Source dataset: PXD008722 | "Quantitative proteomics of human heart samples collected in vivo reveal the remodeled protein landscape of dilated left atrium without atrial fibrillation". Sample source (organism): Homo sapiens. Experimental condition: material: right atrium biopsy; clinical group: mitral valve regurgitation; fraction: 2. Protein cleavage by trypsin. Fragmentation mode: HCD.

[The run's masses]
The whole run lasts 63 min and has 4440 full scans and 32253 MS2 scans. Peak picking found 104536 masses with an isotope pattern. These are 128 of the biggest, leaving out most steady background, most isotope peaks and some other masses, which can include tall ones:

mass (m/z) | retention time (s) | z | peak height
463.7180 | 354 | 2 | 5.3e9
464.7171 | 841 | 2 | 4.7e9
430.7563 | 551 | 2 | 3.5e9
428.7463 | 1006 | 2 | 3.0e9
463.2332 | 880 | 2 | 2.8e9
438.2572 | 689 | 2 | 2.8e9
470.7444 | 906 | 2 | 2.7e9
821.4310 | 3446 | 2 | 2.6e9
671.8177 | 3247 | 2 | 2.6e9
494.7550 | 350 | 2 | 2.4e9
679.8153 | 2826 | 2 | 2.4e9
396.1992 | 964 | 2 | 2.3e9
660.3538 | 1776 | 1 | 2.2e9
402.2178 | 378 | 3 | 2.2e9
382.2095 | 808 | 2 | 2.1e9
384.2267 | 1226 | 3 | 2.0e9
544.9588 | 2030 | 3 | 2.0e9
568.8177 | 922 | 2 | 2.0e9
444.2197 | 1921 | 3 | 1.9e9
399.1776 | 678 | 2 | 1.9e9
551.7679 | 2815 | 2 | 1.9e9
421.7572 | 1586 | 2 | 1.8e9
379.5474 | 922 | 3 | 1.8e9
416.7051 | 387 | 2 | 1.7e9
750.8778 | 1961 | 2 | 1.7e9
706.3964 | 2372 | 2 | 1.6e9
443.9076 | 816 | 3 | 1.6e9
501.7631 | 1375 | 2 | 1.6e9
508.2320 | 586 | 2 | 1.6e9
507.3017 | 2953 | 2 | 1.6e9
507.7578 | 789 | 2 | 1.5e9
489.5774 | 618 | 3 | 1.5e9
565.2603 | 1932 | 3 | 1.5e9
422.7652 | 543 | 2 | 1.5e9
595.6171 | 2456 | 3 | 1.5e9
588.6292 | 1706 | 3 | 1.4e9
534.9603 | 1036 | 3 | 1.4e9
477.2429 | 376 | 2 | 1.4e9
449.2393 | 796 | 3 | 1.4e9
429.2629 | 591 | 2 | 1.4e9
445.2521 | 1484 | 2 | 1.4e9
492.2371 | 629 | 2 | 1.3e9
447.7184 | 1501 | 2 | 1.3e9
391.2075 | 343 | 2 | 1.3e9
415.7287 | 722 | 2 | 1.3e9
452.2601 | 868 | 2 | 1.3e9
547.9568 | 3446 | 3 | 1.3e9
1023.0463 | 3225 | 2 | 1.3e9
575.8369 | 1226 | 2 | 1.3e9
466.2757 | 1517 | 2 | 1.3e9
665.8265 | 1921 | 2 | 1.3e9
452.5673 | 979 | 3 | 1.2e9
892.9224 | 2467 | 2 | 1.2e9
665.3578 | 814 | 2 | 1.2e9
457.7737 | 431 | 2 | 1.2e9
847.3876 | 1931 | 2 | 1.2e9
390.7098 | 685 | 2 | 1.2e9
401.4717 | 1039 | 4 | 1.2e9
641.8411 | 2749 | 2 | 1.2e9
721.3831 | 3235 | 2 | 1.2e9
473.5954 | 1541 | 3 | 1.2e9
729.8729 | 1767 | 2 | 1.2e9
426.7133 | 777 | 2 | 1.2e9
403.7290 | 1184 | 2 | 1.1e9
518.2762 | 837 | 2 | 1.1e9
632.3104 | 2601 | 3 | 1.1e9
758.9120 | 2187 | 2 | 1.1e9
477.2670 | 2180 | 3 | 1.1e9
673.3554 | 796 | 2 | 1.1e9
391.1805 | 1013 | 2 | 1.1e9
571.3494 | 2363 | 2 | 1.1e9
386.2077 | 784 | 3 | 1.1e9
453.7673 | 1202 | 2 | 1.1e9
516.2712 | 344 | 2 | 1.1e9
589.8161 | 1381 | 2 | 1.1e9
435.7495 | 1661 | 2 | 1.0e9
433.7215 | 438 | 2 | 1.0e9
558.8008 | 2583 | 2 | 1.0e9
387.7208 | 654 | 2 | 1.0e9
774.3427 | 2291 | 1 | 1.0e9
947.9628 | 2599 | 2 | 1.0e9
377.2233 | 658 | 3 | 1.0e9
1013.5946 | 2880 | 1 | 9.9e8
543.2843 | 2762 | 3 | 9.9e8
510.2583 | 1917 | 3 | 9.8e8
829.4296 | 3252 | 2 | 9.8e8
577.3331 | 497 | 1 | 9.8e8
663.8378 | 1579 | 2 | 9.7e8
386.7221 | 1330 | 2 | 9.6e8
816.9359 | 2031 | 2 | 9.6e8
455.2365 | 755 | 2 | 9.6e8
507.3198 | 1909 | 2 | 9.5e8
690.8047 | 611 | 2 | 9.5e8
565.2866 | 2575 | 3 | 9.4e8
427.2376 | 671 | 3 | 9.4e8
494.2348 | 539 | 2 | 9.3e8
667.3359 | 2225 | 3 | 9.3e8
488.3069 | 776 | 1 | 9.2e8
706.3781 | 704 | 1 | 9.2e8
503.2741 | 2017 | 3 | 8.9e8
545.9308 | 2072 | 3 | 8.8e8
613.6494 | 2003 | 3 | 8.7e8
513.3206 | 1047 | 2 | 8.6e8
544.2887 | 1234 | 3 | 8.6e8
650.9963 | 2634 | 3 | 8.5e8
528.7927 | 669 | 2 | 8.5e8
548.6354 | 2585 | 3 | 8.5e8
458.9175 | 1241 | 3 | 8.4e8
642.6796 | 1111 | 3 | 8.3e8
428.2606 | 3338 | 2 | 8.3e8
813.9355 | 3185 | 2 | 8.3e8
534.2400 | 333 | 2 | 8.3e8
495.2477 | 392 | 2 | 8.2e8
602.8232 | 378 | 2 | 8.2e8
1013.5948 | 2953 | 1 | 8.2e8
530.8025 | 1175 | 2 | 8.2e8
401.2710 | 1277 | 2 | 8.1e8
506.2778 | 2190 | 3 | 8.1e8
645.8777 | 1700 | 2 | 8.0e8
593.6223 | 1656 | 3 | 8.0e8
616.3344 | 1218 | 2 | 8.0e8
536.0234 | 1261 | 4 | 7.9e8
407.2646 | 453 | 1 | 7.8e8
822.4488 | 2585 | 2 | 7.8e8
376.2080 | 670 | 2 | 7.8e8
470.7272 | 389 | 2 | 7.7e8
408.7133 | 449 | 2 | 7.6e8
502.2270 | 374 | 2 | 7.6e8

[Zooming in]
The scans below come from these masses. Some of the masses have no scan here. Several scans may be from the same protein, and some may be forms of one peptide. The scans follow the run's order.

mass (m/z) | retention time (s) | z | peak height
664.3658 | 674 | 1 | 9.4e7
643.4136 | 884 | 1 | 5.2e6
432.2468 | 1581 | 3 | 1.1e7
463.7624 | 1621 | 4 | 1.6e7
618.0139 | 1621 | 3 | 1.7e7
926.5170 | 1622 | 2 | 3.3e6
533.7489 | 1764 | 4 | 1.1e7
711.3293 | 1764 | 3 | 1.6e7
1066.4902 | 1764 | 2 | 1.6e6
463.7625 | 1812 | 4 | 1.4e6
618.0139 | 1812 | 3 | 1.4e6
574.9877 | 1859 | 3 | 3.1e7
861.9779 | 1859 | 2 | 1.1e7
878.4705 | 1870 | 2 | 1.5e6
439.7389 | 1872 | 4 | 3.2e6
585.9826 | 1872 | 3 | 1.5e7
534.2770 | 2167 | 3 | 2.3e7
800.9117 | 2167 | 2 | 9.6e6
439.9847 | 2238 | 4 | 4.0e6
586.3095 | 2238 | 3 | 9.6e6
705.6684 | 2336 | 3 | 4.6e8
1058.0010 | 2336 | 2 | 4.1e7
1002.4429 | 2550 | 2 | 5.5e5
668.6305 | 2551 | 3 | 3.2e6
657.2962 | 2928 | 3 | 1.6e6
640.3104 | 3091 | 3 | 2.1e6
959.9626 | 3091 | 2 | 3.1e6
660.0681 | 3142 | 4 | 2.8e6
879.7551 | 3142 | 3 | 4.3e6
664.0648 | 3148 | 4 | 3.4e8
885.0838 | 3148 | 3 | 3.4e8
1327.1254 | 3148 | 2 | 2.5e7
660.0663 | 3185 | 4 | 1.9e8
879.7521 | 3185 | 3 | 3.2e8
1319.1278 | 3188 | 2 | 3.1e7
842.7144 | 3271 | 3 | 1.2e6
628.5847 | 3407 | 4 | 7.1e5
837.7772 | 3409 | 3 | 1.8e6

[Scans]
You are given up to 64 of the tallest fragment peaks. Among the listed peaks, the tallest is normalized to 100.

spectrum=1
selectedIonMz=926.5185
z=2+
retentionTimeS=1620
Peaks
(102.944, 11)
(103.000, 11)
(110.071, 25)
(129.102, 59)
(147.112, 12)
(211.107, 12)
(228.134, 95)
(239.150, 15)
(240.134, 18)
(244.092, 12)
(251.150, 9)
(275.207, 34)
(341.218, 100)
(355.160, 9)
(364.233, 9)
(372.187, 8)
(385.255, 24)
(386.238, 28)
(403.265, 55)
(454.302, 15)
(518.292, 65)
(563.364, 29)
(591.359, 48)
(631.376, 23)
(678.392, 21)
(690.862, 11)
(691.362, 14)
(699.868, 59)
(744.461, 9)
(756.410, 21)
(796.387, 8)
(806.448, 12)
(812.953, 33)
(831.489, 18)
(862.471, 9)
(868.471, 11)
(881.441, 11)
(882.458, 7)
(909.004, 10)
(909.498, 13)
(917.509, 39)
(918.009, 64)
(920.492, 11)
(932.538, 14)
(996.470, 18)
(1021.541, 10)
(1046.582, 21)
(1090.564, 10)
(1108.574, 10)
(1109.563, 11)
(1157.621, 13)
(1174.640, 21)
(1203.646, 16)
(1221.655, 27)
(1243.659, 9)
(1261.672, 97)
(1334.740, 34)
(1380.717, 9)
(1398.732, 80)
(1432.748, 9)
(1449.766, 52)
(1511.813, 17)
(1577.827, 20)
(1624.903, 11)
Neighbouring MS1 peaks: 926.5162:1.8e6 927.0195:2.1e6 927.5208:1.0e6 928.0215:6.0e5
Explained peaks: 110.07 (imm. H), 129.10 (y1-H2O), 147.11 (y1), 211.11 (b2-NH3), 228.13 (b2), 244.09 (int. N(+0.98)Q), 251.15 (int. LH), 275.21 (y2), 341.22 (b3), 364.23 (int. LLH), 372.19 (int. N(+0.98)QK), 385.26 (y3-H2O), 386.24 (y3-NH3), 403.27 (y3), 454.30 (b4), 518.29 (y4), 563.36 (a5), 591.36 (b5), 631.38 (y5), 678.39 (b6), 690.86 (y12-H2O++), 691.36 (y12-NH3++), 699.87 (y12++), 744.46 (y6), 756.41 (y13++), 806.45 (b7), 812.95 (y14++), 831.49 (y7), 868.47 (y15-NH3++), 917.51 (precursor-H2O++), 918.01 (precursor-NH3++), 920.49 (b8), 932.54 (y8), 1021.54 (b9), 1046.58 (y9), 1090.56 (b10-H2O), 1108.57 (b10), 1157.62 (y10-NH3), 1174.64 (y10), 1203.65 (b11-H2O), 1221.66 (b11), 1243.66 (y11-H2O), 1261.67 (y11), 1334.74 (b12), 1380.72 (y12-H2O), 1398.73 (y12), 1432.75 (b13-NH3), 1449.77 (b13), 1511.81 (y13), 1577.83 (b14), 1624.90 (y14)
Putative peptide: VQLLHSQNTSLIN(+0.98)QKK, 99%
Protein: Myosin-6 (MYH6, P13533) (or a close relative)

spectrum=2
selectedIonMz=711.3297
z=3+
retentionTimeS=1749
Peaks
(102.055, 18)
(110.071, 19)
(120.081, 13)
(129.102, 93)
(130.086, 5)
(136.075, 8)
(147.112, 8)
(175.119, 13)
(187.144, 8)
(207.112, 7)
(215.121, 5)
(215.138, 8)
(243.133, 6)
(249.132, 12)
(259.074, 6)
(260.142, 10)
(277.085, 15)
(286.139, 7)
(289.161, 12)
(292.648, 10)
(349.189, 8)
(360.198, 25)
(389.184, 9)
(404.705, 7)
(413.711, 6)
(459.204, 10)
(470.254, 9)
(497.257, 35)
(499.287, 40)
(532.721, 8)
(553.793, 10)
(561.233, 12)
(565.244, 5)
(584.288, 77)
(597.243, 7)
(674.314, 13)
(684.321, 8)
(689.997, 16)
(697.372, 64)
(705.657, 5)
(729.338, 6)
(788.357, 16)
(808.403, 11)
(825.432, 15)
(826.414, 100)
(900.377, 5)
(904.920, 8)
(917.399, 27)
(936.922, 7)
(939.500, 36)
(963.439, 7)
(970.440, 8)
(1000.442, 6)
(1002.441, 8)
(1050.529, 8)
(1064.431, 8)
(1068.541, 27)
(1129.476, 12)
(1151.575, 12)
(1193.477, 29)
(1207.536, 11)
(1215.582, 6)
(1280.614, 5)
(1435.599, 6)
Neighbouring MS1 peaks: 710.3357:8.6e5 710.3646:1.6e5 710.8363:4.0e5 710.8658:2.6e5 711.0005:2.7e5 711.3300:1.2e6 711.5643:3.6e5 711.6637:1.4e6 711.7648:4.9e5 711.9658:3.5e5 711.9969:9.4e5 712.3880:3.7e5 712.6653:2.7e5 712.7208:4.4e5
Explained peaks: 102.06 (imm. E), 110.07 (imm. H), 175.12 (y1), 215.14 (int. EI-CO), 243.13 (int. EI), 249.13 (y4++), 259.07 (int. EM(+15.99)-H2O), 260.14 (b2), 277.09 (int. EM(+15.99)), 286.14 (int. GDL), 289.16 (y2), 292.65 (y5++), 349.19 (y6++), 360.20 (y3), 389.18 (b3), 404.71 (y7-H2O++), 413.71 (y7++), 459.20 (b8++), 470.25 (y8++), 497.26 (y4), 532.72 (b9++), 561.23 (b5), 584.29 (y5), 597.24 (b10++), 674.31 (b6), 690.00 (precursor-CH4SO+++), 697.37 (y6), 705.66 (precursor-NH3+++), 788.36 (b7), 808.40 (y7-H2O), 826.41 (y7), 900.38 (b8-NH3), 904.92 (y16-CH4SO++), 917.40 (b8), 936.92 (y16++), 939.50 (y8), 970.44 (y17-CH4SO++), 1000.44 (b9-CH4SO), 1002.44 (y17++), 1050.53 (y9-H2O), 1064.43 (b9), 1068.54 (y9), 1129.48 (b10-CH4SO), 1151.58 (y10-CH4SO), 1193.48 (b10), 1215.58 (y10), 1280.61 (y11-CH4SO), 1435.60 (b12)
Putative peptide: KMEGDLNEM(+15.99)EIQ(+0.98)LSHANR, 99%
Protein: Myosin-6 (MYH6, P13533) (or a close relative)

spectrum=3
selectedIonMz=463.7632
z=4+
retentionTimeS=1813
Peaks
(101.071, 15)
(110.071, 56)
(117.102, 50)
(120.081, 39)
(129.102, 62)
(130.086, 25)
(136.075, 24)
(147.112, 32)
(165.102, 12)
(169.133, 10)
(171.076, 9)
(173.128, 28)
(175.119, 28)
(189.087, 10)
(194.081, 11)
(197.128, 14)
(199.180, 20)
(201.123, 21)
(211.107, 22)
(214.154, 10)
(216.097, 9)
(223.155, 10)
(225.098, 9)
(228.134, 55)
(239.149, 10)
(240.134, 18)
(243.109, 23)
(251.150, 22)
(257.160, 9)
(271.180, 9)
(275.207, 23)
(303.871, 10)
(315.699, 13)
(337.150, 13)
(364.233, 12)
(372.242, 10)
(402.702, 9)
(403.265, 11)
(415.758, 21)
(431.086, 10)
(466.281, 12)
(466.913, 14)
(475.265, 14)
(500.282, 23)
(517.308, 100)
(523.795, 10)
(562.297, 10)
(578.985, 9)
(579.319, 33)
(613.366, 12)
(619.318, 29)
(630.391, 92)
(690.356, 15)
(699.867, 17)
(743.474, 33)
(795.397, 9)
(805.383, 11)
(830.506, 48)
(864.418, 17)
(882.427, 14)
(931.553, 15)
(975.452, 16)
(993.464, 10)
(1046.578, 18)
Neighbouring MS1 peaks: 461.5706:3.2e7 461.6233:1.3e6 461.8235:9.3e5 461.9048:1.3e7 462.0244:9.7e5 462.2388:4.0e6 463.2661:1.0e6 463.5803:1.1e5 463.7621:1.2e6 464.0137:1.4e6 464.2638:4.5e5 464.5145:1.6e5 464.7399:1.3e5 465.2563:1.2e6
Same neutral mass as scan 1, in a different charge state, but 3 min later. A modification may sit on another residue here, which would move the fragments between the two sites. Shared peaks include that scan's b2, y1, y2, y3, y9 and y12++.
Explained peaks: 101.07 (imm. Q), 110.07 (imm. H), 129.10 (y1-H2O), 130.09 (y1-NH3), 147.11 (y1), 171.08 (int. TS-H2O), 173.13 (int. SL-CO), 189.09 (int. TS), 201.12 (int. SL), 211.11 (b2-NH3), 216.10 (int. SQ), 223.16 (int. LH-CO), 225.10 (int. HS), 228.13 (b2), 243.11 (int. NQ), 251.15 (int. LH), 257.16 (int. QK), 275.21 (y2), 315.70 (y5++), 364.23 (int. LLH), 372.24 (y6++), 403.27 (y3), 415.76 (y7++), 466.28 (y8++), 466.91 (y12+++), 500.28 (y4-NH3), 517.31 (y4), 523.80 (y9++), 613.37 (y5-NH3), 630.39 (y5), 699.87 (y12++), 743.47 (y6), 830.51 (y7), 931.55 (y8), 1046.58 (y9)
Putative peptide: VQLLHSQN(+0.98)TSLINQKK, 98%
Protein: Myosin-6 (MYH6, P13533) (or a close relative)

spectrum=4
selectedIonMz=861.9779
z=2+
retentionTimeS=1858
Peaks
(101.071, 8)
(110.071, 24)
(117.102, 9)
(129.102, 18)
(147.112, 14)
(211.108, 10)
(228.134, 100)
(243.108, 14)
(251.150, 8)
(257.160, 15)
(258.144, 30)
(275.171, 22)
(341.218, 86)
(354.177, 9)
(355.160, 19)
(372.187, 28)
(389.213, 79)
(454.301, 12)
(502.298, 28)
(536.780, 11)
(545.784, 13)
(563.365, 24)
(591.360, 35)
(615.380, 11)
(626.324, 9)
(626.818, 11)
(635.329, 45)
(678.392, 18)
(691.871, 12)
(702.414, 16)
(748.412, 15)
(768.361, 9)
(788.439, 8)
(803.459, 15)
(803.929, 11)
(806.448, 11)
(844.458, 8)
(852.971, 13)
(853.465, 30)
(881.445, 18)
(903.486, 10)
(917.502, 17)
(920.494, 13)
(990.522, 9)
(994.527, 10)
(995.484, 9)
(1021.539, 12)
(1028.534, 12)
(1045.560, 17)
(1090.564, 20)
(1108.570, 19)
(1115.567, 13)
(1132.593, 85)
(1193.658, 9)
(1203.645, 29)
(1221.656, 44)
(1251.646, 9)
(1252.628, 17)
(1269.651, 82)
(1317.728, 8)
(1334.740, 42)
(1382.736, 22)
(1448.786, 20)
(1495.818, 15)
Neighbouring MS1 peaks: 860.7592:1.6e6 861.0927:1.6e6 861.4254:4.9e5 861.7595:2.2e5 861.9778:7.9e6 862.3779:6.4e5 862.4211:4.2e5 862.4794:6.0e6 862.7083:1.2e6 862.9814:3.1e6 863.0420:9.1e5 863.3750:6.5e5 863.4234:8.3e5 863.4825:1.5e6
Compared with scan 1, this peptide measures about 129.08 Da lighter. Shared peaks include that scan's b6, b7, b8, b9, b10, b11, b12 and y1. Shifted by that mass: scan 1's y4 to 389.21 (y3 here), y5 to 502.30 (y4 here), y6 to 615.38 (y5 here), y7 to 702.41 (y6 here), y8 to 803.46 (y7 here).
Explained peaks: 101.07 (imm. Q), 110.07 (imm. H), 129.10 (y1-H2O), 147.11 (y1), 211.11 (b2-NH3), 228.13 (b2), 243.11 (int. QN), 251.15 (int. LH), 257.16 (y2-H2O), 258.14 (y2-NH3), 275.17 (y2), 341.22 (b3), 372.19 (y3-NH3), 389.21 (y3), 454.30 (b4), 502.30 (y4), 545.78 (b10-H2O++), 563.37 (a5), 591.36 (b5), 615.38 (y5), 626.32 (y11-H2O++), 626.82 (y11-NH3++), 635.33 (y11++), 678.39 (b6), 691.87 (y12++), 702.41 (y6), 748.41 (y13++), 788.44 (b7-H2O), 803.46 (y7), 803.93 (y14-NH3++), 806.45 (b7), 852.97 (precursor-H2O++), 853.47 (precursor-NH3++), 917.50 (y8), 920.49 (b8), 1021.54 (b9), 1028.53 (y9-NH3), 1045.56 (y9), 1090.56 (b10-H2O), 1108.57 (b10), 1115.57 (y10-NH3), 1132.59 (y10), 1193.66 (a11), 1203.65 (b11-H2O), 1221.66 (b11), 1251.65 (y11-H2O), 1252.63 (y11-NH3), 1269.65 (y11), 1334.74 (b12), 1382.74 (y12), 1448.79 (b13), 1495.82 (y13)
Putative peptide: VQLLHSQNTSLINQK, 99%
Protein: Myosin-6 (MYH6, P13533) (or a close relative)

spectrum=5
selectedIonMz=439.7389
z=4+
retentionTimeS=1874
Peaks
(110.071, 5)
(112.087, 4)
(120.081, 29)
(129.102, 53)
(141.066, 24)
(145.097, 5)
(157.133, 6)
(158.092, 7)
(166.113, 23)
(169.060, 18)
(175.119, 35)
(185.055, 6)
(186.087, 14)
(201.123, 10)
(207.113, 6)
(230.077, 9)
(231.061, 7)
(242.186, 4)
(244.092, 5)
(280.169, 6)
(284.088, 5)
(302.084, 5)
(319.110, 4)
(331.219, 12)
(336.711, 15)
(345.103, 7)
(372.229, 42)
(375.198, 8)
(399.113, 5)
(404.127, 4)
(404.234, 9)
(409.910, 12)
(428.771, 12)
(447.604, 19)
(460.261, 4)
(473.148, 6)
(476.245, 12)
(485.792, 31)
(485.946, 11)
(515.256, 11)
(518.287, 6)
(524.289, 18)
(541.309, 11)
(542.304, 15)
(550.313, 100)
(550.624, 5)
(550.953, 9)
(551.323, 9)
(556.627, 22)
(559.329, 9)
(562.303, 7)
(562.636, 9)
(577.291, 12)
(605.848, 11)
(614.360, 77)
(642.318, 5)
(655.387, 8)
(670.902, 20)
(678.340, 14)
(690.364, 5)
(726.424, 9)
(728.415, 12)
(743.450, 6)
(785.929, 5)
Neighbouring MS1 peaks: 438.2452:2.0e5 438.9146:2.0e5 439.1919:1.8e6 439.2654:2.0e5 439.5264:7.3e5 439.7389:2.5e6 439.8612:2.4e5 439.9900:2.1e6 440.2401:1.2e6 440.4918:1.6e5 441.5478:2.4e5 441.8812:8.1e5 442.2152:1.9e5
Explained peaks: 112.09 (imm. R-NH3), 158.09 (a2), 166.11 (y2++), 169.06 (b2-NH3), 175.12 (y1), 186.09 (b2), 230.08 (int. ND), 231.06 (int. DD), 242.19 (int. LK), 244.09 (int. EN), 280.17 (y4++), 284.09 (b3-NH3), 331.22 (y2), 336.71 (y5++), 345.10 (int. NDD), 372.23 (y6++), 399.11 (b4-NH3), 409.91 (y10+++), 428.77 (y7++), 447.60 (y11+++), 460.26 (y3), 485.79 (y8++), 485.95 (y12+++), 524.29 (y13+++), 541.31 (y9-H2O++), 542.30 (y4-NH3), 550.31 (y9++), 559.33 (y4), 562.30 (y14+++), 562.64 (y14+++ iso1), 605.85 (y10-NH3++), 614.36 (y10++), 655.39 (y5-NH3), 670.90 (y11++), 726.42 (y6-NH3), 728.42 (y12++), 743.45 (y6), 785.93 (y13++)
Putative peptide: ANDDLKENIAIVERR, 99%
Protein: Myosin-6 (MYH6, P13533) (or a close relative)

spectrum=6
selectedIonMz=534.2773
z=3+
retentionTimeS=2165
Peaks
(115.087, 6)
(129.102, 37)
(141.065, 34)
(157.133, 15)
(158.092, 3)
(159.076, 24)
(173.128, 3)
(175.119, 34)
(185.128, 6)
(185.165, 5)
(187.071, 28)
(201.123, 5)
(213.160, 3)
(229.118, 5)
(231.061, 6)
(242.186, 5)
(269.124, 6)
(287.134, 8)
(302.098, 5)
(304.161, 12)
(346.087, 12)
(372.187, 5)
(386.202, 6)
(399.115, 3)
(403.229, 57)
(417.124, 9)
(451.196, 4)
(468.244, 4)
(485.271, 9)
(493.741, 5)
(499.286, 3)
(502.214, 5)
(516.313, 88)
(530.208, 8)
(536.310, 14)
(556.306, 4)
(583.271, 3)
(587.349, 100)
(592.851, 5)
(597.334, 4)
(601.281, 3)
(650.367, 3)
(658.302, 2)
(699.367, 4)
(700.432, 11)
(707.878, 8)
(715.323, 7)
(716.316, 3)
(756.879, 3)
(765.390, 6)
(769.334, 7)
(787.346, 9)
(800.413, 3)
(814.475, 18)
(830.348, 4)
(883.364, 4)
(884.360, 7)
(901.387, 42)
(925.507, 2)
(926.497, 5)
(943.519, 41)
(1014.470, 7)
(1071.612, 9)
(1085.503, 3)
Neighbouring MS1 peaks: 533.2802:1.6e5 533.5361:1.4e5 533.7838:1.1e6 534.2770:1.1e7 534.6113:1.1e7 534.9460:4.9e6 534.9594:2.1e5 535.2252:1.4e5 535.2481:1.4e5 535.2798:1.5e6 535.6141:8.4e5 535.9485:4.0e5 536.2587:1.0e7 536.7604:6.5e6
Explained peaks: 157.13 (int. IA-CO), 158.09 (y1-NH3), 159.08 (a2), 175.12 (y1), 185.13 (int. IA), 185.17 (int. IV-CO), 187.07 (b2), 201.12 (int. DL-CO), 213.16 (int. IV), 229.12 (int. DL), 231.06 (int. N(+0.98)D), 242.19 (int. LK), 287.13 (y2-NH3), 302.10 (b3), 304.16 (y2), 346.09 (int. N(+0.98)DD), 372.19 (int. KEN), 386.20 (y3-NH3), 399.12 (b4-H2O), 403.23 (y3), 417.12 (b4), 451.20 (b8++), 485.27 (int. LKEN), 499.29 (y4-NH3), 502.21 (a5), 516.31 (y4), 530.21 (b5), 536.31 (y9++), 587.35 (y5), 592.85 (y10++), 650.37 (y11++), 658.30 (b6), 699.37 (y12-NH3++), 700.43 (y6), 707.88 (y12++), 756.88 (y13-NH3++), 765.39 (y13++), 769.33 (b7-H2O), 787.35 (b7), 814.48 (y7), 884.36 (b8-NH3), 901.39 (b8), 925.51 (y8-H2O), 926.50 (y8-NH3), 943.52 (y8), 1014.47 (b9), 1071.61 (y9), 1085.50 (b10)
Putative peptide: AN(+0.98)DDLKENIAIVER, 99%
Protein: Myosin-6 (MYH6, P13533) (or a close relative)

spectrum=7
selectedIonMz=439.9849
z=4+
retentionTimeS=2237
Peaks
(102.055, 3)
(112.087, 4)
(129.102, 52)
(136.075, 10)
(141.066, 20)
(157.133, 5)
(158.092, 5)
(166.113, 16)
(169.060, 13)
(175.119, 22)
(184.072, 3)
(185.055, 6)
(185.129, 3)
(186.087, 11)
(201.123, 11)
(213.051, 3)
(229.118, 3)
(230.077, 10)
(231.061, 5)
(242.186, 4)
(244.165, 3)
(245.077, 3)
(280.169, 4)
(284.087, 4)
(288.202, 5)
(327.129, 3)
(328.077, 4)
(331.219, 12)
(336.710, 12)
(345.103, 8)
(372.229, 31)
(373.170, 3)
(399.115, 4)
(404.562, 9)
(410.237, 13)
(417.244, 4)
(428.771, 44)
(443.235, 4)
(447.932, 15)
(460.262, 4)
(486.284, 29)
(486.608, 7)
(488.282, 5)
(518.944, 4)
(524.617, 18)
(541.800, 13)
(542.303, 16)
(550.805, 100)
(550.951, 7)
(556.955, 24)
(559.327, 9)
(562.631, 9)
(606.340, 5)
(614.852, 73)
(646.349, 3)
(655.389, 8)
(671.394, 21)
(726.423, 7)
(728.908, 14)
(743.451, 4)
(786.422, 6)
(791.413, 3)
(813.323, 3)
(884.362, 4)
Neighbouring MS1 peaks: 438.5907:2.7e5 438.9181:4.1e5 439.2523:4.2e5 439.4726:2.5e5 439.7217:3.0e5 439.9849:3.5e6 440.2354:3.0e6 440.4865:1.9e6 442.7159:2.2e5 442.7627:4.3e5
Compared with scan 5, the neutral mass is about 0.98 Da heavier. Shared peaks include that scan's y2++, y3, y4, y4++, y5++, y6, y6++ and y7++. Shifted by that mass, divided by the ion's charge: that scan's y8++ to 486.28, y9++ to 550.81, y10++ to 614.85, y10+++ to 410.24, y11++ to 671.39.
Explained peaks: 102.06 (imm. E), 112.09 (imm. R-NH3), 157.13 (int. IA-CO), 158.09 (a2), 166.11 (y2++), 169.06 (b2-NH3), 175.12 (y1), 185.13 (int. IA), 186.09 (b2), 201.12 (int. DL-CO), 229.12 (int. DL), 230.08 (int. ND), 231.06 (int. DD), 242.19 (int. LK), 245.08 (int. EN(+0.98)), 280.17 (y4++), 284.09 (b3-NH3), 331.22 (y2), 336.71 (y5++), 345.10 (int. NDD), 372.23 (y6++), 373.17 (int. KEN(+0.98)), 399.12 (b4-NH3), 410.24 (y10+++), 428.77 (y7++), 443.24 (y3-NH3), 447.93 (y11+++), 460.26 (y3), 486.28 (y8++), 524.62 (y13+++), 541.80 (y9-H2O++), 542.30 (y4-NH3), 550.81 (y9++), 559.33 (y4), 562.63 (y14+++), 606.34 (y10-NH3++), 614.85 (y10++), 655.39 (y5-NH3), 671.39 (y11++), 726.42 (y6-NH3), 728.91 (y12++), 743.45 (y6), 786.42 (y13++), 884.36 (b8-NH3)
Putative peptide: ANDDLKEN(+0.98)IAIVERR, 99%
Protein: Myosin-6 (MYH6, P13533) (or a close relative)

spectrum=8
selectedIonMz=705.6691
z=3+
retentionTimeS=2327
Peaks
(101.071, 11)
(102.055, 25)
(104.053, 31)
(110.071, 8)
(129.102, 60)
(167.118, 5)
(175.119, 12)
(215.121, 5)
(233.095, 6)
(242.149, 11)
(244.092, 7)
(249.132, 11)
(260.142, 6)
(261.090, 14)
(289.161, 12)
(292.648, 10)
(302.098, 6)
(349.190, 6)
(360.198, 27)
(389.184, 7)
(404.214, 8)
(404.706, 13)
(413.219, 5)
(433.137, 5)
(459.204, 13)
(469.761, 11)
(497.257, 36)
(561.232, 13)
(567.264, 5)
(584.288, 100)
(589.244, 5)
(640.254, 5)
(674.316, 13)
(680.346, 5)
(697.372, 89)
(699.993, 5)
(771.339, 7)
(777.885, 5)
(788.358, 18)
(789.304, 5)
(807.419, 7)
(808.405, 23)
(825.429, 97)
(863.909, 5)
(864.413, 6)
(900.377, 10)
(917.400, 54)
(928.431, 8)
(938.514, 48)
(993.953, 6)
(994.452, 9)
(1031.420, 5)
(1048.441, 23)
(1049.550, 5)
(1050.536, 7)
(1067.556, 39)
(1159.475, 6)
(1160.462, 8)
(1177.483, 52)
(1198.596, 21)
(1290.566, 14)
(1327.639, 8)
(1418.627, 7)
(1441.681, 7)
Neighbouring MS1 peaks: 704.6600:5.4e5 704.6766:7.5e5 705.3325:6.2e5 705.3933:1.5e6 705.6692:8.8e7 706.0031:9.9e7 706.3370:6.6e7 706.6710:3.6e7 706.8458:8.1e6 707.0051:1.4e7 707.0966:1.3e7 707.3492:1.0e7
Relative to scan 2, the neutral mass is about 16.98 Da lighter. Shared peaks include that scan's y2, y3, y4, y4++, y5, y5++, y6 and y6++. Shifted by that mass, divided by the ion's charge: scan 2's b12 to 1418.63, y10 to 1198.60, y16++ to 928.43, y17++ to 993.95.
Explained peaks: 101.07 (imm. Q), 102.06 (imm. E), 104.05 (imm. M), 110.07 (imm. H), 175.12 (y1), 233.10 (int. ME-CO), 242.15 (int. IQ), 244.09 (int. NE), 249.13 (y4++), 260.14 (b2), 261.09 (int. ME), 289.16 (y2), 292.65 (y5++), 302.10 (int. EGD), 349.19 (y6++), 360.20 (y3), 389.18 (b3), 404.21 (y7-H2O++), 404.71 (y7-NH3++), 413.22 (y7++), 433.14 (int. MEGD), 459.20 (b8++), 469.76 (y8++), 497.26 (y4), 561.23 (b5), 567.26 (y5-NH3), 584.29 (y5), 589.24 (b10++), 674.32 (b6), 680.35 (y6-NH3), 697.37 (y6), 699.99 (precursor-NH3+++), 771.34 (b7-NH3), 777.89 (y13++), 788.36 (b7), 807.42 (y7-H2O), 808.41 (y7-NH3), 825.43 (y7), 863.91 (y15++), 864.41 (y15++ iso1), 900.38 (b8-NH3), 917.40 (b8), 928.43 (y16++), 938.51 (y8), 993.95 (y17++), 994.45 (y17++ iso1), 1031.42 (b9-NH3), 1048.44 (b9), 1049.55 (y9-H2O), 1050.54 (y9-NH3), 1067.56 (y9), 1159.48 (b10-H2O), 1160.46 (b10-NH3), 1177.48 (b10), 1198.60 (y10), 1290.57 (b11), 1327.64 (y11), 1418.63 (b12), 1441.68 (y12)
Putative peptide: KMEGDLNEMEIQLSHANR, 99%
Protein: Myosin-6 (MYH6, P13533) (or a close relative)

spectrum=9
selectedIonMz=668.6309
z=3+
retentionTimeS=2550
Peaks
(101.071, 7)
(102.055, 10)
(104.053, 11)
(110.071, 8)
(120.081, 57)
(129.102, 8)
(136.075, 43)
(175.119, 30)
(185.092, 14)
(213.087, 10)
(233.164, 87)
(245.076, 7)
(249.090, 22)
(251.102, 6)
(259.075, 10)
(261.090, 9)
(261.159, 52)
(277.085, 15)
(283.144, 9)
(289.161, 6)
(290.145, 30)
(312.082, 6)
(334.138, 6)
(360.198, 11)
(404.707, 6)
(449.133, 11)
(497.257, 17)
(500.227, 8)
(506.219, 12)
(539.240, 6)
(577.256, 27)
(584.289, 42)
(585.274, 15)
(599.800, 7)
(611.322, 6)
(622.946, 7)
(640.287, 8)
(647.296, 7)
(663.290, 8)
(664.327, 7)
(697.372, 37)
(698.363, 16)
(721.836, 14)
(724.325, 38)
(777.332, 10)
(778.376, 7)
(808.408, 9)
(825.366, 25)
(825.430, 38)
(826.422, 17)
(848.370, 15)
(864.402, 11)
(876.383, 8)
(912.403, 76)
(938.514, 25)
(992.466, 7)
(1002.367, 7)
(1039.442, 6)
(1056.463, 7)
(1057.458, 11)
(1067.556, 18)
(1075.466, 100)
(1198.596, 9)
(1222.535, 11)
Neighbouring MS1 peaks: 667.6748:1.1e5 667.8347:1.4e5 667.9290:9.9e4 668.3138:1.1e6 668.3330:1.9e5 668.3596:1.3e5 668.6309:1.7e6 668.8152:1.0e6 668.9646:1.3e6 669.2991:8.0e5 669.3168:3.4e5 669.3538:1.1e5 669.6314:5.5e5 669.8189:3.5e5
Relative to scan 2, this peptide measures about 128.10 Da lighter. The peaks in common include that scan's y1, y2, y3, y4, y5 and y6.
Explained peaks: 101.07 (imm. Q), 102.06 (imm. E), 104.05 (imm. M), 110.07 (imm. H), 175.12 (y1), 213.09 (b2-CH4SO), 249.09 (a2), 259.08 (b2-H2O), 277.09 (b2), 289.16 (y2), 360.20 (y3), 404.71 (y7-NH3++), 449.13 (b4), 497.26 (y4), 584.29 (y5), 599.80 (y10++), 647.30 (precursor-CH4SO+++), 664.33 (y11++), 697.37 (y6), 721.84 (y12++), 778.38 (y13++), 808.41 (y7-NH3), 825.43 (y7), 864.40 (y15++), 938.51 (y8), 1002.37 (b9-CH4SO), 1067.56 (y9), 1198.60 (y10)
Putative peptide: M(+15.99)EGDLN(+0.98)EMEIQLSHANR, 99%
Protein: Myosin-6 (MYH6, P13533) (or a close relative)

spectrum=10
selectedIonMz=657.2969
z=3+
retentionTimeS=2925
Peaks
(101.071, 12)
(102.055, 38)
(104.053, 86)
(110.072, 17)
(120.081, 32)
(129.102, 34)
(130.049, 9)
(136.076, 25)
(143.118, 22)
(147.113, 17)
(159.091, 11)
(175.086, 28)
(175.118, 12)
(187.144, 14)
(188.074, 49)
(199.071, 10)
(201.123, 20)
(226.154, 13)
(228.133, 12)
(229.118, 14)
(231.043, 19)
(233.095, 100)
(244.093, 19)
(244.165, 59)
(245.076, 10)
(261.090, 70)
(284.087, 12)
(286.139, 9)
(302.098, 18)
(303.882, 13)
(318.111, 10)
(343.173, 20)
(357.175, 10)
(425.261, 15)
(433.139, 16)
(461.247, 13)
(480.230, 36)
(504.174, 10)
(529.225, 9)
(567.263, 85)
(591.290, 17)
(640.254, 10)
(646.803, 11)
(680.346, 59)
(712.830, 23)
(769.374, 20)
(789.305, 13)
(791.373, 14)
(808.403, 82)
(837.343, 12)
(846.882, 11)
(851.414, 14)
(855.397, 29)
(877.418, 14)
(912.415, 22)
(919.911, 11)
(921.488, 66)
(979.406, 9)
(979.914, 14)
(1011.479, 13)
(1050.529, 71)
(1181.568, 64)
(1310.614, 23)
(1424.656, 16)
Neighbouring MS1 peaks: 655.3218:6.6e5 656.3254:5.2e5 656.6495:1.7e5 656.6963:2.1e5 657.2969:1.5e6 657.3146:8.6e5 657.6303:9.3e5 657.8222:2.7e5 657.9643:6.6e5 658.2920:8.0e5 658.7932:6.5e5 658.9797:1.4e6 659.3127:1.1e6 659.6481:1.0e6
Explained peaks: 101.07 (imm. Q), 102.06 (imm. E), 104.05 (imm. M), 110.07 (imm. H), 175.12 (y1), 201.12 (int. LS), 228.13 (int. LN), 229.12 (int. DL), 233.10 (a2), 244.09 (int. NE), 261.09 (b2), 284.09 (int. EGD-H2O), 286.14 (int. GDL), 302.10 (int. EGD), 318.11 (b3), 343.17 (y3), 357.18 (int. LNE), 433.14 (b4), 461.25 (y8++), 480.23 (y4), 504.17 (int. NEME), 567.26 (y5), 591.29 (y10++), 646.80 (y11-H2O++), 680.35 (y6), 712.83 (y12++), 769.37 (y13++), 789.31 (b7), 791.37 (y7-NH3), 808.40 (y7), 846.88 (y15-NH3++), 855.40 (y15++), 919.91 (y16++), 921.49 (y8), 1050.53 (y9), 1181.57 (y10), 1310.61 (y11), 1424.66 (y12)
Putative peptide: MEGDLNEMEIQLSHAN(-17.03)R, 75%
Protein: Myosin-6 (MYH6, P13533) (or a close relative), if the peptide is right

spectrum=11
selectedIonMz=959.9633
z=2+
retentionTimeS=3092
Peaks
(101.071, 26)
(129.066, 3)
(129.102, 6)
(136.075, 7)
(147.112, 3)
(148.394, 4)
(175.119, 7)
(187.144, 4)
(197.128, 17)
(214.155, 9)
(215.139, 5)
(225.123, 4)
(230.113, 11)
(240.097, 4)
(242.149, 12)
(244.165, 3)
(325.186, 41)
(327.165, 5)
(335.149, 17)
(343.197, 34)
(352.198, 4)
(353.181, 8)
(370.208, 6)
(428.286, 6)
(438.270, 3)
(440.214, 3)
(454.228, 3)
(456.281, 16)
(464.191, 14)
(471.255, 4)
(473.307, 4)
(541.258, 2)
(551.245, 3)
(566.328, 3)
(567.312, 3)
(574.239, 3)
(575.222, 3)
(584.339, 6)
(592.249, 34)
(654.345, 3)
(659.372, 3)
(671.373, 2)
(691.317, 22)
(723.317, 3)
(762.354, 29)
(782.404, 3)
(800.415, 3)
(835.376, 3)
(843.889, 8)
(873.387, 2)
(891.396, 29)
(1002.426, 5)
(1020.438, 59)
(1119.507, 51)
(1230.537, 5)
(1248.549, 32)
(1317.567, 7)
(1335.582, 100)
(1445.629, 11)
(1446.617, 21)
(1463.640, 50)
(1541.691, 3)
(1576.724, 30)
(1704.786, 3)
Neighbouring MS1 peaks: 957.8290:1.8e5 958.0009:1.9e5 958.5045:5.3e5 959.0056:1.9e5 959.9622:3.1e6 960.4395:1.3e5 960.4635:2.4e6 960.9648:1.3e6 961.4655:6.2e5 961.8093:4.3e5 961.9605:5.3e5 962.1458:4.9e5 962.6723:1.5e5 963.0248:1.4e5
Explained peaks: 101.07 (imm. Q), 175.12 (y1), 187.14 (a2), 197.13 (b2-H2O), 214.16 (int. QL-CO), 215.14 (b2), 230.11 (int. TQ), 242.15 (int. QL), 325.19 (b3-H2O), 335.15 (y2), 343.20 (b3), 370.21 (int. QLQ), 428.29 (a4), 438.27 (b4-H2O), 456.28 (b4), 464.19 (y3), 471.26 (int. TQLQ), 566.33 (b5-H2O), 567.31 (b5-NH3), 574.24 (y4-H2O), 575.22 (y4-NH3), 584.34 (b5), 592.25 (y4), 654.35 (b6-NH3), 671.37 (b6), 691.32 (y5), 723.32 (y12-H2O++), 762.35 (y6), 782.40 (b7-H2O), 800.42 (b7), 843.89 (y14-H2O++), 873.39 (y7-H2O), 891.40 (y7), 1002.43 (y8-H2O), 1020.44 (y8), 1119.51 (y9), 1230.54 (y10-H2O), 1248.55 (y10), 1317.57 (y11-H2O), 1335.58 (y11), 1445.63 (y12-H2O), 1446.62 (y12-NH3), 1463.64 (y12), 1576.72 (y13), 1704.79 (y14)
Putative peptide: LTQLQSEVEEAVQEC(+57.02)R, 99%
Protein: Myosin-6 (MYH6, P13533)

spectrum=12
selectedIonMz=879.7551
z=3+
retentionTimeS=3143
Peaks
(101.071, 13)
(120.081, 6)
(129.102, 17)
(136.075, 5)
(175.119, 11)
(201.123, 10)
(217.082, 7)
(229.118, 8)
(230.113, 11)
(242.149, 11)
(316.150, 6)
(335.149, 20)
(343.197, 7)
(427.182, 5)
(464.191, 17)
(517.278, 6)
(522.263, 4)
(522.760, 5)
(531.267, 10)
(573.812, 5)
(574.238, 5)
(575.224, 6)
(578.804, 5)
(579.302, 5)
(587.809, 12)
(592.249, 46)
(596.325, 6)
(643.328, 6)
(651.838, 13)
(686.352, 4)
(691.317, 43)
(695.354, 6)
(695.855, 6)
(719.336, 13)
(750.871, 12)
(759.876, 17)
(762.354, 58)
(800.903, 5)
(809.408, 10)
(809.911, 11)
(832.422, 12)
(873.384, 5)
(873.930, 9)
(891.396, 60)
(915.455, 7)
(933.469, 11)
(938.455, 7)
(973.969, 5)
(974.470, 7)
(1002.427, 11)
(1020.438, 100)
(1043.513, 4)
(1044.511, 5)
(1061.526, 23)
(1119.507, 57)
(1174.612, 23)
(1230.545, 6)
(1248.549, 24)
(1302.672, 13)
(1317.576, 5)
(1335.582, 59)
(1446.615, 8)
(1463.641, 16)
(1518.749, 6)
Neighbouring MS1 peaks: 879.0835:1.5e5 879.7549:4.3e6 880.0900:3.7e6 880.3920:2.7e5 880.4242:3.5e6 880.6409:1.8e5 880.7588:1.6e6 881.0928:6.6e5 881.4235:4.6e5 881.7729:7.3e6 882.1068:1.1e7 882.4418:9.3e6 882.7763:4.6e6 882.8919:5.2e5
Against scan 11, this peptide measures about 718.33 Da heavier. The peaks in common include scan 11's y5, y6, y7, y8, y9, y10, y11 and y12. Moved by the same mass: that scan's b2 to 933.47 (b8 here), b3 to 1061.53 (b9 here), b4 to 1174.61 (b10 here), b5 to 1302.67 (b11 here), b7 to 1518.75 (b13 here).
Explained peaks: 101.07 (imm. Q), 129.10 (b2++), 175.12 (y1), 201.12 (int. DL-CO), 217.08 (int. ES), 229.12 (int. DL), 230.11 (int. TQ), 242.15 (int. QL), 316.15 (int. SDL), 335.15 (y2), 343.20 (int. LTQ), 464.19 (y3), 517.28 (b4), 522.26 (b9-H2O++), 522.76 (b9-H2O++ iso1), 531.27 (b9++), 574.24 (y4-H2O), 575.22 (y4-NH3), 578.80 (b10-H2O++), 579.30 (b10-H2O++ iso1), 587.81 (b10++), 592.25 (y4), 643.33 (b11-NH3++), 651.84 (b11++), 686.35 (b12-H2O++), 691.32 (y5), 695.35 (b12++), 695.86 (b12++ iso1), 719.34 (b6), 750.87 (b13-H2O++), 759.88 (b13++), 762.35 (y6), 800.90 (b14-NH3++), 809.41 (b14++), 809.91 (b14++ iso1), 832.42 (b7), 873.38 (y7-H2O), 873.93 (b15++), 891.40 (y7), 915.46 (b8-H2O), 933.47 (b8), 938.46 (b16++), 973.97 (b17++), 974.47 (b17++ iso1), 1002.43 (y8-H2O), 1020.44 (y8), 1043.51 (b9-H2O), 1044.51 (b9-H2O iso1), 1061.53 (b9), 1119.51 (y9), 1174.61 (b10), 1230.55 (y10-H2O), 1248.55 (y10), 1302.67 (b11), 1317.58 (y11-H2O), 1335.58 (y11), 1446.62 (y12-NH3), 1463.64 (y12), 1518.75 (b13)
Putative peptide: KKMESDLTQLQSEVEEAVQEC(+57.02)R, 99%
Protein: Myosin-6 (MYH6, P13533)

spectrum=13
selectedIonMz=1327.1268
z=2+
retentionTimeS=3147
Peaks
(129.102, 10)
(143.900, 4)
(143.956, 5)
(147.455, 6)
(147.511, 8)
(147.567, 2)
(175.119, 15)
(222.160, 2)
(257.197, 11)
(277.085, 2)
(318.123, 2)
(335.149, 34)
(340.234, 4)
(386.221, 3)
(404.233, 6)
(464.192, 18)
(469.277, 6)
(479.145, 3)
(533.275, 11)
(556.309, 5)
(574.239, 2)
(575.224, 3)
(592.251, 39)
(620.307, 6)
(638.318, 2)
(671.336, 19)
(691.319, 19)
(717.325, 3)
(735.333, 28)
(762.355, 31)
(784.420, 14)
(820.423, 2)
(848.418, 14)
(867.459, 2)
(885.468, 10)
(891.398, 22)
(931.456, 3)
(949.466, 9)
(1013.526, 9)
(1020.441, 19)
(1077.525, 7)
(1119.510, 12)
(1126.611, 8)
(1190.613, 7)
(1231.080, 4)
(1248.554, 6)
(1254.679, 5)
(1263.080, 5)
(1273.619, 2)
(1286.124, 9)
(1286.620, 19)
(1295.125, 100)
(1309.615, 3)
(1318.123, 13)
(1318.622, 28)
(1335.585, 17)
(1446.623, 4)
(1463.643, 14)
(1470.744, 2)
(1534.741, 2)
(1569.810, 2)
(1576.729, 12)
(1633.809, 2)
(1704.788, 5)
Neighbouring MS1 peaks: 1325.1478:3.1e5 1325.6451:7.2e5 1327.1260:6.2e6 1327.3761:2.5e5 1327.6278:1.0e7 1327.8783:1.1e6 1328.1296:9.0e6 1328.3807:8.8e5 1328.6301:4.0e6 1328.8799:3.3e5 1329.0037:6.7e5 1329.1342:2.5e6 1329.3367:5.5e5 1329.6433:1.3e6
Against scan 12, this peptide measures about 16.00 Da heavier. Recurring here: that scan's y5, y6, y7, y8, y9, y10, y11 and y12. Moved by the same mass: scan 12's b4 to 533.28, b6 to 735.33, b7 to 848.42, b8 to 949.47, b9 to 1077.53.
Explained peaks: 175.12 (y1), 257.20 (b2), 277.09 (int. M(+15.99)E), 318.12 (y2-NH3), 335.15 (y2), 340.23 (b3-CH4SO), 386.22 (b3-H2O), 404.23 (b3), 464.19 (y3), 469.28 (b4-CH4SO), 479.15 (int. M(+15.99)ESD), 533.28 (b4), 556.31 (b5-CH4SO), 574.24 (y4-H2O), 575.22 (y4-NH3), 592.25 (y4), 620.31 (b5), 671.34 (b6-CH4SO), 691.32 (y5), 717.33 (b6-H2O), 735.33 (b6), 762.36 (y6), 784.42 (b7-CH4SO), 820.42 (a7), 848.42 (b7), 885.47 (b8-CH4SO), 891.40 (y7), 931.46 (b8-H2O), 949.47 (b8), 1013.53 (b9-CH4SO), 1020.44 (y8), 1077.53 (b9), 1119.51 (y9), 1126.61 (b10-CH4SO), 1190.61 (b10), 1231.08 (y21-CH4SO++), 1248.55 (y10), 1263.08 (y21++), 1295.13 (precursor-CH4SO++), 1318.12 (precursor-H2O++), 1318.62 (precursor-NH3++), 1335.59 (y11), 1446.62 (y12-NH3), 1463.64 (y12), 1470.74 (b13-CH4SO), 1534.74 (b13), 1569.81 (b14-CH4SO), 1576.73 (y13), 1633.81 (b14), 1704.79 (y14)
Putative peptide: KKM(+15.99)ESDLTQLQSEVEEAVQEC(+57.02)R, 99%
Protein: Myosin-6 (MYH6, P13533)

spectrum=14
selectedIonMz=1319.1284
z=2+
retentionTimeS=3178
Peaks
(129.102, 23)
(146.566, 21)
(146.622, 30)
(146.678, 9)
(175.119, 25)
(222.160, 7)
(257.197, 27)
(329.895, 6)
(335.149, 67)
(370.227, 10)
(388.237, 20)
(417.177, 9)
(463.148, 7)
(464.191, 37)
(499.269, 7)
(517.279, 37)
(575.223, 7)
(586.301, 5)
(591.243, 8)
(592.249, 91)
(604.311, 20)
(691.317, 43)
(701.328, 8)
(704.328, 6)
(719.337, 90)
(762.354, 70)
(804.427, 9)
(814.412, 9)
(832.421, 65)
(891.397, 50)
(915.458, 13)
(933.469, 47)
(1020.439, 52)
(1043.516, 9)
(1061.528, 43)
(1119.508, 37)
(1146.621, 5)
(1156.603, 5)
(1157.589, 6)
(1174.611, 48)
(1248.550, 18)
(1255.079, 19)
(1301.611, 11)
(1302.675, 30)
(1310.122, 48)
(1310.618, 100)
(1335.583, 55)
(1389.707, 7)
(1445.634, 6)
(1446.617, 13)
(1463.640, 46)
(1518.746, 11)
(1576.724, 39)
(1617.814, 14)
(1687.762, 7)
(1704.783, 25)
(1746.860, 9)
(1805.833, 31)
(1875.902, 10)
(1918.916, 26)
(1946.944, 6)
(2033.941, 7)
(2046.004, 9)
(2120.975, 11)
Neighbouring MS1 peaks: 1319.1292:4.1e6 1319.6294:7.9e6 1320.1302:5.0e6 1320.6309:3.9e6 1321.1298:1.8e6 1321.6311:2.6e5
The same neutral mass as scan 12, in a different charge state. Recurring here: that scan's y5, y6, y7, y8, y9, y10, y11 and y12.
Explained peaks: 175.12 (y1), 257.20 (b2), 335.15 (y2), 370.23 (b3-H2O), 388.24 (b3), 463.15 (int. MESD), 464.19 (y3), 499.27 (b4-H2O), 517.28 (b4), 575.22 (y4-NH3), 586.30 (b5-H2O), 592.25 (y4), 604.31 (b5), 691.32 (y5), 701.33 (b6-H2O), 719.34 (b6), 762.35 (y6), 804.43 (a7), 814.41 (b7-H2O), 832.42 (b7), 891.40 (y7), 915.46 (b8-H2O), 933.47 (b8), 1020.44 (y8), 1043.52 (b9-H2O), 1061.53 (b9), 1119.51 (y9), 1146.62 (a10), 1156.60 (b10-H2O), 1157.59 (b10-NH3), 1174.61 (b10), 1248.55 (y10), 1255.08 (y21++), 1302.68 (b11), 1310.12 (precursor-H2O++), 1310.62 (precursor-NH3++), 1335.58 (y11), 1389.71 (b12), 1445.63 (y12-H2O), 1446.62 (y12-NH3), 1463.64 (y12), 1518.75 (b13), 1576.72 (y13), 1617.81 (b14), 1687.76 (y14-NH3), 1704.78 (y14), 1746.86 (b15), 1805.83 (y15), 1875.90 (b16), 1918.92 (y16), 1946.94 (b17), 2033.94 (y17), 2046.00 (b18), 2120.98 (y18)
Putative peptide: KKMESDLTQLQSEVEEAVQEC(+57.02)R, 99%
Protein: Myosin-6 (MYH6, P13533)

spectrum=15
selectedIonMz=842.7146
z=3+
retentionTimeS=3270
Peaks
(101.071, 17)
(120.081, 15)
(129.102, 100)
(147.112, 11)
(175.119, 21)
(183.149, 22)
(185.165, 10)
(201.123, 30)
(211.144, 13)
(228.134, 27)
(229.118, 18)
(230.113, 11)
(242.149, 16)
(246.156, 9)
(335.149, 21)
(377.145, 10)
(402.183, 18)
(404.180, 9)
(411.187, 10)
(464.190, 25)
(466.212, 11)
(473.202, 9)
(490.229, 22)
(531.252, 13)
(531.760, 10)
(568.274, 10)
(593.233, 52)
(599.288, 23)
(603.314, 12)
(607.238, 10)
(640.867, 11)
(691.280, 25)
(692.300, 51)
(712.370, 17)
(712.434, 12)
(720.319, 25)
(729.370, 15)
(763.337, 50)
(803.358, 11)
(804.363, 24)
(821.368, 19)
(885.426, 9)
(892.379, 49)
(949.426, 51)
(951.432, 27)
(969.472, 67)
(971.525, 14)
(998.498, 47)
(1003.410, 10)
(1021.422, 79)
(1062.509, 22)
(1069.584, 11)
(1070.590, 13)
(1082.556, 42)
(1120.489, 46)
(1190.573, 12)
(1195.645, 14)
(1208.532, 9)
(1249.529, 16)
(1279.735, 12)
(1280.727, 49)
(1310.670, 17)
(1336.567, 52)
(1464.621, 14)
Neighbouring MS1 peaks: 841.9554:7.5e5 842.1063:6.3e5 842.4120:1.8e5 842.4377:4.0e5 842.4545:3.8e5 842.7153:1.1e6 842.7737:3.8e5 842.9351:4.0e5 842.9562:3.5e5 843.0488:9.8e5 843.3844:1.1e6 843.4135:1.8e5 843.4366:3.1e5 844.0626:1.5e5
Relative to scan 13, the neutral mass is about 127.12 Da lighter. The peaks in common include scan 13's y1, y2 and y3.
Explained peaks: 101.07 (imm. Q), 175.12 (y1), 201.12 (int. DL-CO), 229.12 (int. DL), 230.11 (int. TQ), 242.15 (int. QL), 335.15 (y2), 402.18 (b7-H2O++), 411.19 (b7++), 464.19 (y3), 466.21 (b8-H2O++), 531.76 (b9++), 593.23 (y4), 607.24 (b5), 692.30 (y5), 720.32 (b6), 763.34 (y6), 803.36 (b7-H2O), 821.37 (b7), 885.43 (b8-CH4SO), 892.38 (y7), 949.43 (b8), 1003.41 (y8-H2O), 1021.42 (y8), 1062.51 (b9), 1120.49 (y9), 1190.57 (b10), 1249.53 (y10), 1336.57 (y11), 1464.62 (y12)
Putative peptide: KM(+15.99)ESDLTQLQSEVEEAVQ(+0.98)EC(+57.02)R, 99%
Protein: Myosin-6 (MYH6, P13533)

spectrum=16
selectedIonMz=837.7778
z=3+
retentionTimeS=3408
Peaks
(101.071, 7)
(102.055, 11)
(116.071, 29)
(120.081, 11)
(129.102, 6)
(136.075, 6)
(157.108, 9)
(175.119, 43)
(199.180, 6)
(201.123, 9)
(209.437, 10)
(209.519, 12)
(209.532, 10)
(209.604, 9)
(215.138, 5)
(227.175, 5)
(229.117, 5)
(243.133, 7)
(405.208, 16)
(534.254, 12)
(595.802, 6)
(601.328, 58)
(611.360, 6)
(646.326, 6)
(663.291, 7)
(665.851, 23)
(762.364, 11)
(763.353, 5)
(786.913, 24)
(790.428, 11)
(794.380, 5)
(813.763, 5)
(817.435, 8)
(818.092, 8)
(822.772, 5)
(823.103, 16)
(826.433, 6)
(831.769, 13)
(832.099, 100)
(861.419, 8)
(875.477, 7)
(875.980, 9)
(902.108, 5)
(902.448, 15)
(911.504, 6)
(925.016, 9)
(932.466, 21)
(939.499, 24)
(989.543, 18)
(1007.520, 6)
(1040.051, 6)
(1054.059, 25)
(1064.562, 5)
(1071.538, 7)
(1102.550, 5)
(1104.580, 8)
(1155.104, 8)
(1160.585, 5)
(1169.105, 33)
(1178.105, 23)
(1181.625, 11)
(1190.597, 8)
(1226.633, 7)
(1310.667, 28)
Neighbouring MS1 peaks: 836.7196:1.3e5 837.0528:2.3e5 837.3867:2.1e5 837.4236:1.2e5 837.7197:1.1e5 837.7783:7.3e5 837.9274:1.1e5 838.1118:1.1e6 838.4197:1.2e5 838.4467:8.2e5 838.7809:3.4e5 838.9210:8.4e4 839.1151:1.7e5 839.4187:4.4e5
Explained peaks: 101.07 (imm. Q), 102.06 (imm. E), 157.11 (y1-H2O), 175.12 (y1), 199.18 (int. LL-CO), 201.12 (int. VE-CO), 215.14 (int. EL-CO), 227.18 (int. LL), 229.12 (int. VE), 243.13 (int. EL), 405.21 (y3), 534.25 (y4), 601.33 (y10++), 611.36 (b5), 663.29 (y5), 665.85 (y11++), 762.36 (y6), 786.91 (y13++), 790.43 (b13++), 817.44 (b14-NH3++), 831.77 (precursor-H2O+++), 832.10 (precursor-NH3+++), 875.48 (b15++), 875.98 (b15++ iso1), 911.50 (a8), 925.02 (b16++), 932.47 (y8), 939.50 (b8), 989.54 (b17++), 1007.52 (y17++), 1054.06 (b18++), 1071.54 (y9-NH3), 1104.58 (b19++), 1160.59 (b20-NH3++), 1169.11 (b20++), 1178.11 (y20++), 1181.63 (b10), 1310.67 (b11)
Putative peptide: RNNLLQAELEELRAVVEQ(+0.98)TER, 99%
Protein: Myosin-6 (MYH6, P13533) (or a close relative)

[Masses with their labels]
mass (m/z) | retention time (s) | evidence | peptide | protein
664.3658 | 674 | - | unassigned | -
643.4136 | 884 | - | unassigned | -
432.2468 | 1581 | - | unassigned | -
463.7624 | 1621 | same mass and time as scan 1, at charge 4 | VQLLHSQNTSLIN(+0.98)QKK | MYH6 (or a close relative)
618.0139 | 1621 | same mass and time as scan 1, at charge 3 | VQLLHSQNTSLIN(+0.98)QKK | MYH6 (or a close relative)
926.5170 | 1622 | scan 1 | VQLLHSQNTSLIN(+0.98)QKK | MYH6 (or a close relative)
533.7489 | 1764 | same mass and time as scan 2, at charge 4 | KMEGDLNEM(+15.99)EIQ(+0.98)LSHANR | MYH6 (or a close relative)
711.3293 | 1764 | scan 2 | KMEGDLNEM(+15.99)EIQ(+0.98)LSHANR | MYH6 (or a close relative)
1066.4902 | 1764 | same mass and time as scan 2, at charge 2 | KMEGDLNEM(+15.99)EIQ(+0.98)LSHANR | MYH6 (or a close relative)
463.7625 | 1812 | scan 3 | VQLLHSQN(+0.98)TSLINQKK | MYH6 (or a close relative)
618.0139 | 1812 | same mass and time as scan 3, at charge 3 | VQLLHSQN(+0.98)TSLINQKK | MYH6 (or a close relative)
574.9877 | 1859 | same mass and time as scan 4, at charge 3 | VQLLHSQNTSLINQK | MYH6 (or a close relative)
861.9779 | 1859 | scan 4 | VQLLHSQNTSLINQK | MYH6 (or a close relative)
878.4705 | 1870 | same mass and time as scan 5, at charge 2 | ANDDLKENIAIVERR | MYH6 (or a close relative)
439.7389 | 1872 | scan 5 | ANDDLKENIAIVERR | MYH6 (or a close relative)
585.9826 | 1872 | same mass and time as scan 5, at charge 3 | ANDDLKENIAIVERR | MYH6 (or a close relative)
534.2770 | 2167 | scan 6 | AN(+0.98)DDLKENIAIVER | MYH6 (or a close relative)
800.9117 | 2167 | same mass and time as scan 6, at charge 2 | AN(+0.98)DDLKENIAIVER | MYH6 (or a close relative)
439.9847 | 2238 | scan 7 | ANDDLKEN(+0.98)IAIVERR | MYH6 (or a close relative)
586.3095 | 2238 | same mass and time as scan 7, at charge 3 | ANDDLKEN(+0.98)IAIVERR | MYH6 (or a close relative)
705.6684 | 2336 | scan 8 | KMEGDLNEMEIQLSHANR | MYH6 (or a close relative)
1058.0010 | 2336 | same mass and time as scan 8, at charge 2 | KMEGDLNEMEIQLSHANR | MYH6 (or a close relative)
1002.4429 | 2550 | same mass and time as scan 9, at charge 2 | M(+15.99)EGDLN(+0.98)EMEIQLSHANR | MYH6 (or a close relative)
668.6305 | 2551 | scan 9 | M(+15.99)EGDLN(+0.98)EMEIQLSHANR | MYH6 (or a close relative)
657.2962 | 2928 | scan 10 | MEGDLNEMEIQLSHAN(-17.03)R (uncertain) | MYH6 (or a close relative), if the peptide is right
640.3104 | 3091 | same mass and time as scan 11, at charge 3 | LTQLQSEVEEAVQEC(+57.02)R | MYH6
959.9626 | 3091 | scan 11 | LTQLQSEVEEAVQEC(+57.02)R | MYH6
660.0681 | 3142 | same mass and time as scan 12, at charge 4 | KKMESDLTQLQSEVEEAVQEC(+57.02)R | MYH6
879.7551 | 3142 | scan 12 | KKMESDLTQLQSEVEEAVQEC(+57.02)R | MYH6
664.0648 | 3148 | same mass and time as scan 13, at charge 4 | KKM(+15.99)ESDLTQLQSEVEEAVQEC(+57.02)R | MYH6
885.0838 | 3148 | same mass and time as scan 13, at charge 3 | KKM(+15.99)ESDLTQLQSEVEEAVQEC(+57.02)R | MYH6
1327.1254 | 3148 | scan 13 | KKM(+15.99)ESDLTQLQSEVEEAVQEC(+57.02)R | MYH6
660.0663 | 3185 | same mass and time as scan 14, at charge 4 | KKMESDLTQLQSEVEEAVQEC(+57.02)R | MYH6
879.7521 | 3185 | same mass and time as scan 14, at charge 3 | KKMESDLTQLQSEVEEAVQEC(+57.02)R | MYH6
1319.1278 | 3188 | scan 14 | KKMESDLTQLQSEVEEAVQEC(+57.02)R | MYH6
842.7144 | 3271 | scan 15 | KM(+15.99)ESDLTQLQSEVEEAVQ(+0.98)EC(+57.02)R | MYH6
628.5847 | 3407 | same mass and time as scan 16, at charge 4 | RNNLLQAELEELRAVVEQ(+0.98)TER | MYH6 (or a close relative)
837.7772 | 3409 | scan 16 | RNNLLQAELEELRAVVEQ(+0.98)TER | MYH6 (or a close relative)

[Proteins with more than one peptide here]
- Scans 1, 2, 3, 4, 5, 6, 7, 8, 9, 11, 12, 13, 14, 15 and 16: 10 peptides of Myosin-6 (MYH6, P13533). These scans cover residues 1619-1636, 1665-1699 and 1715-1751 of its 1939 residues. 7 of the peptides could also come from a close relative. Scan 10 may belong here too.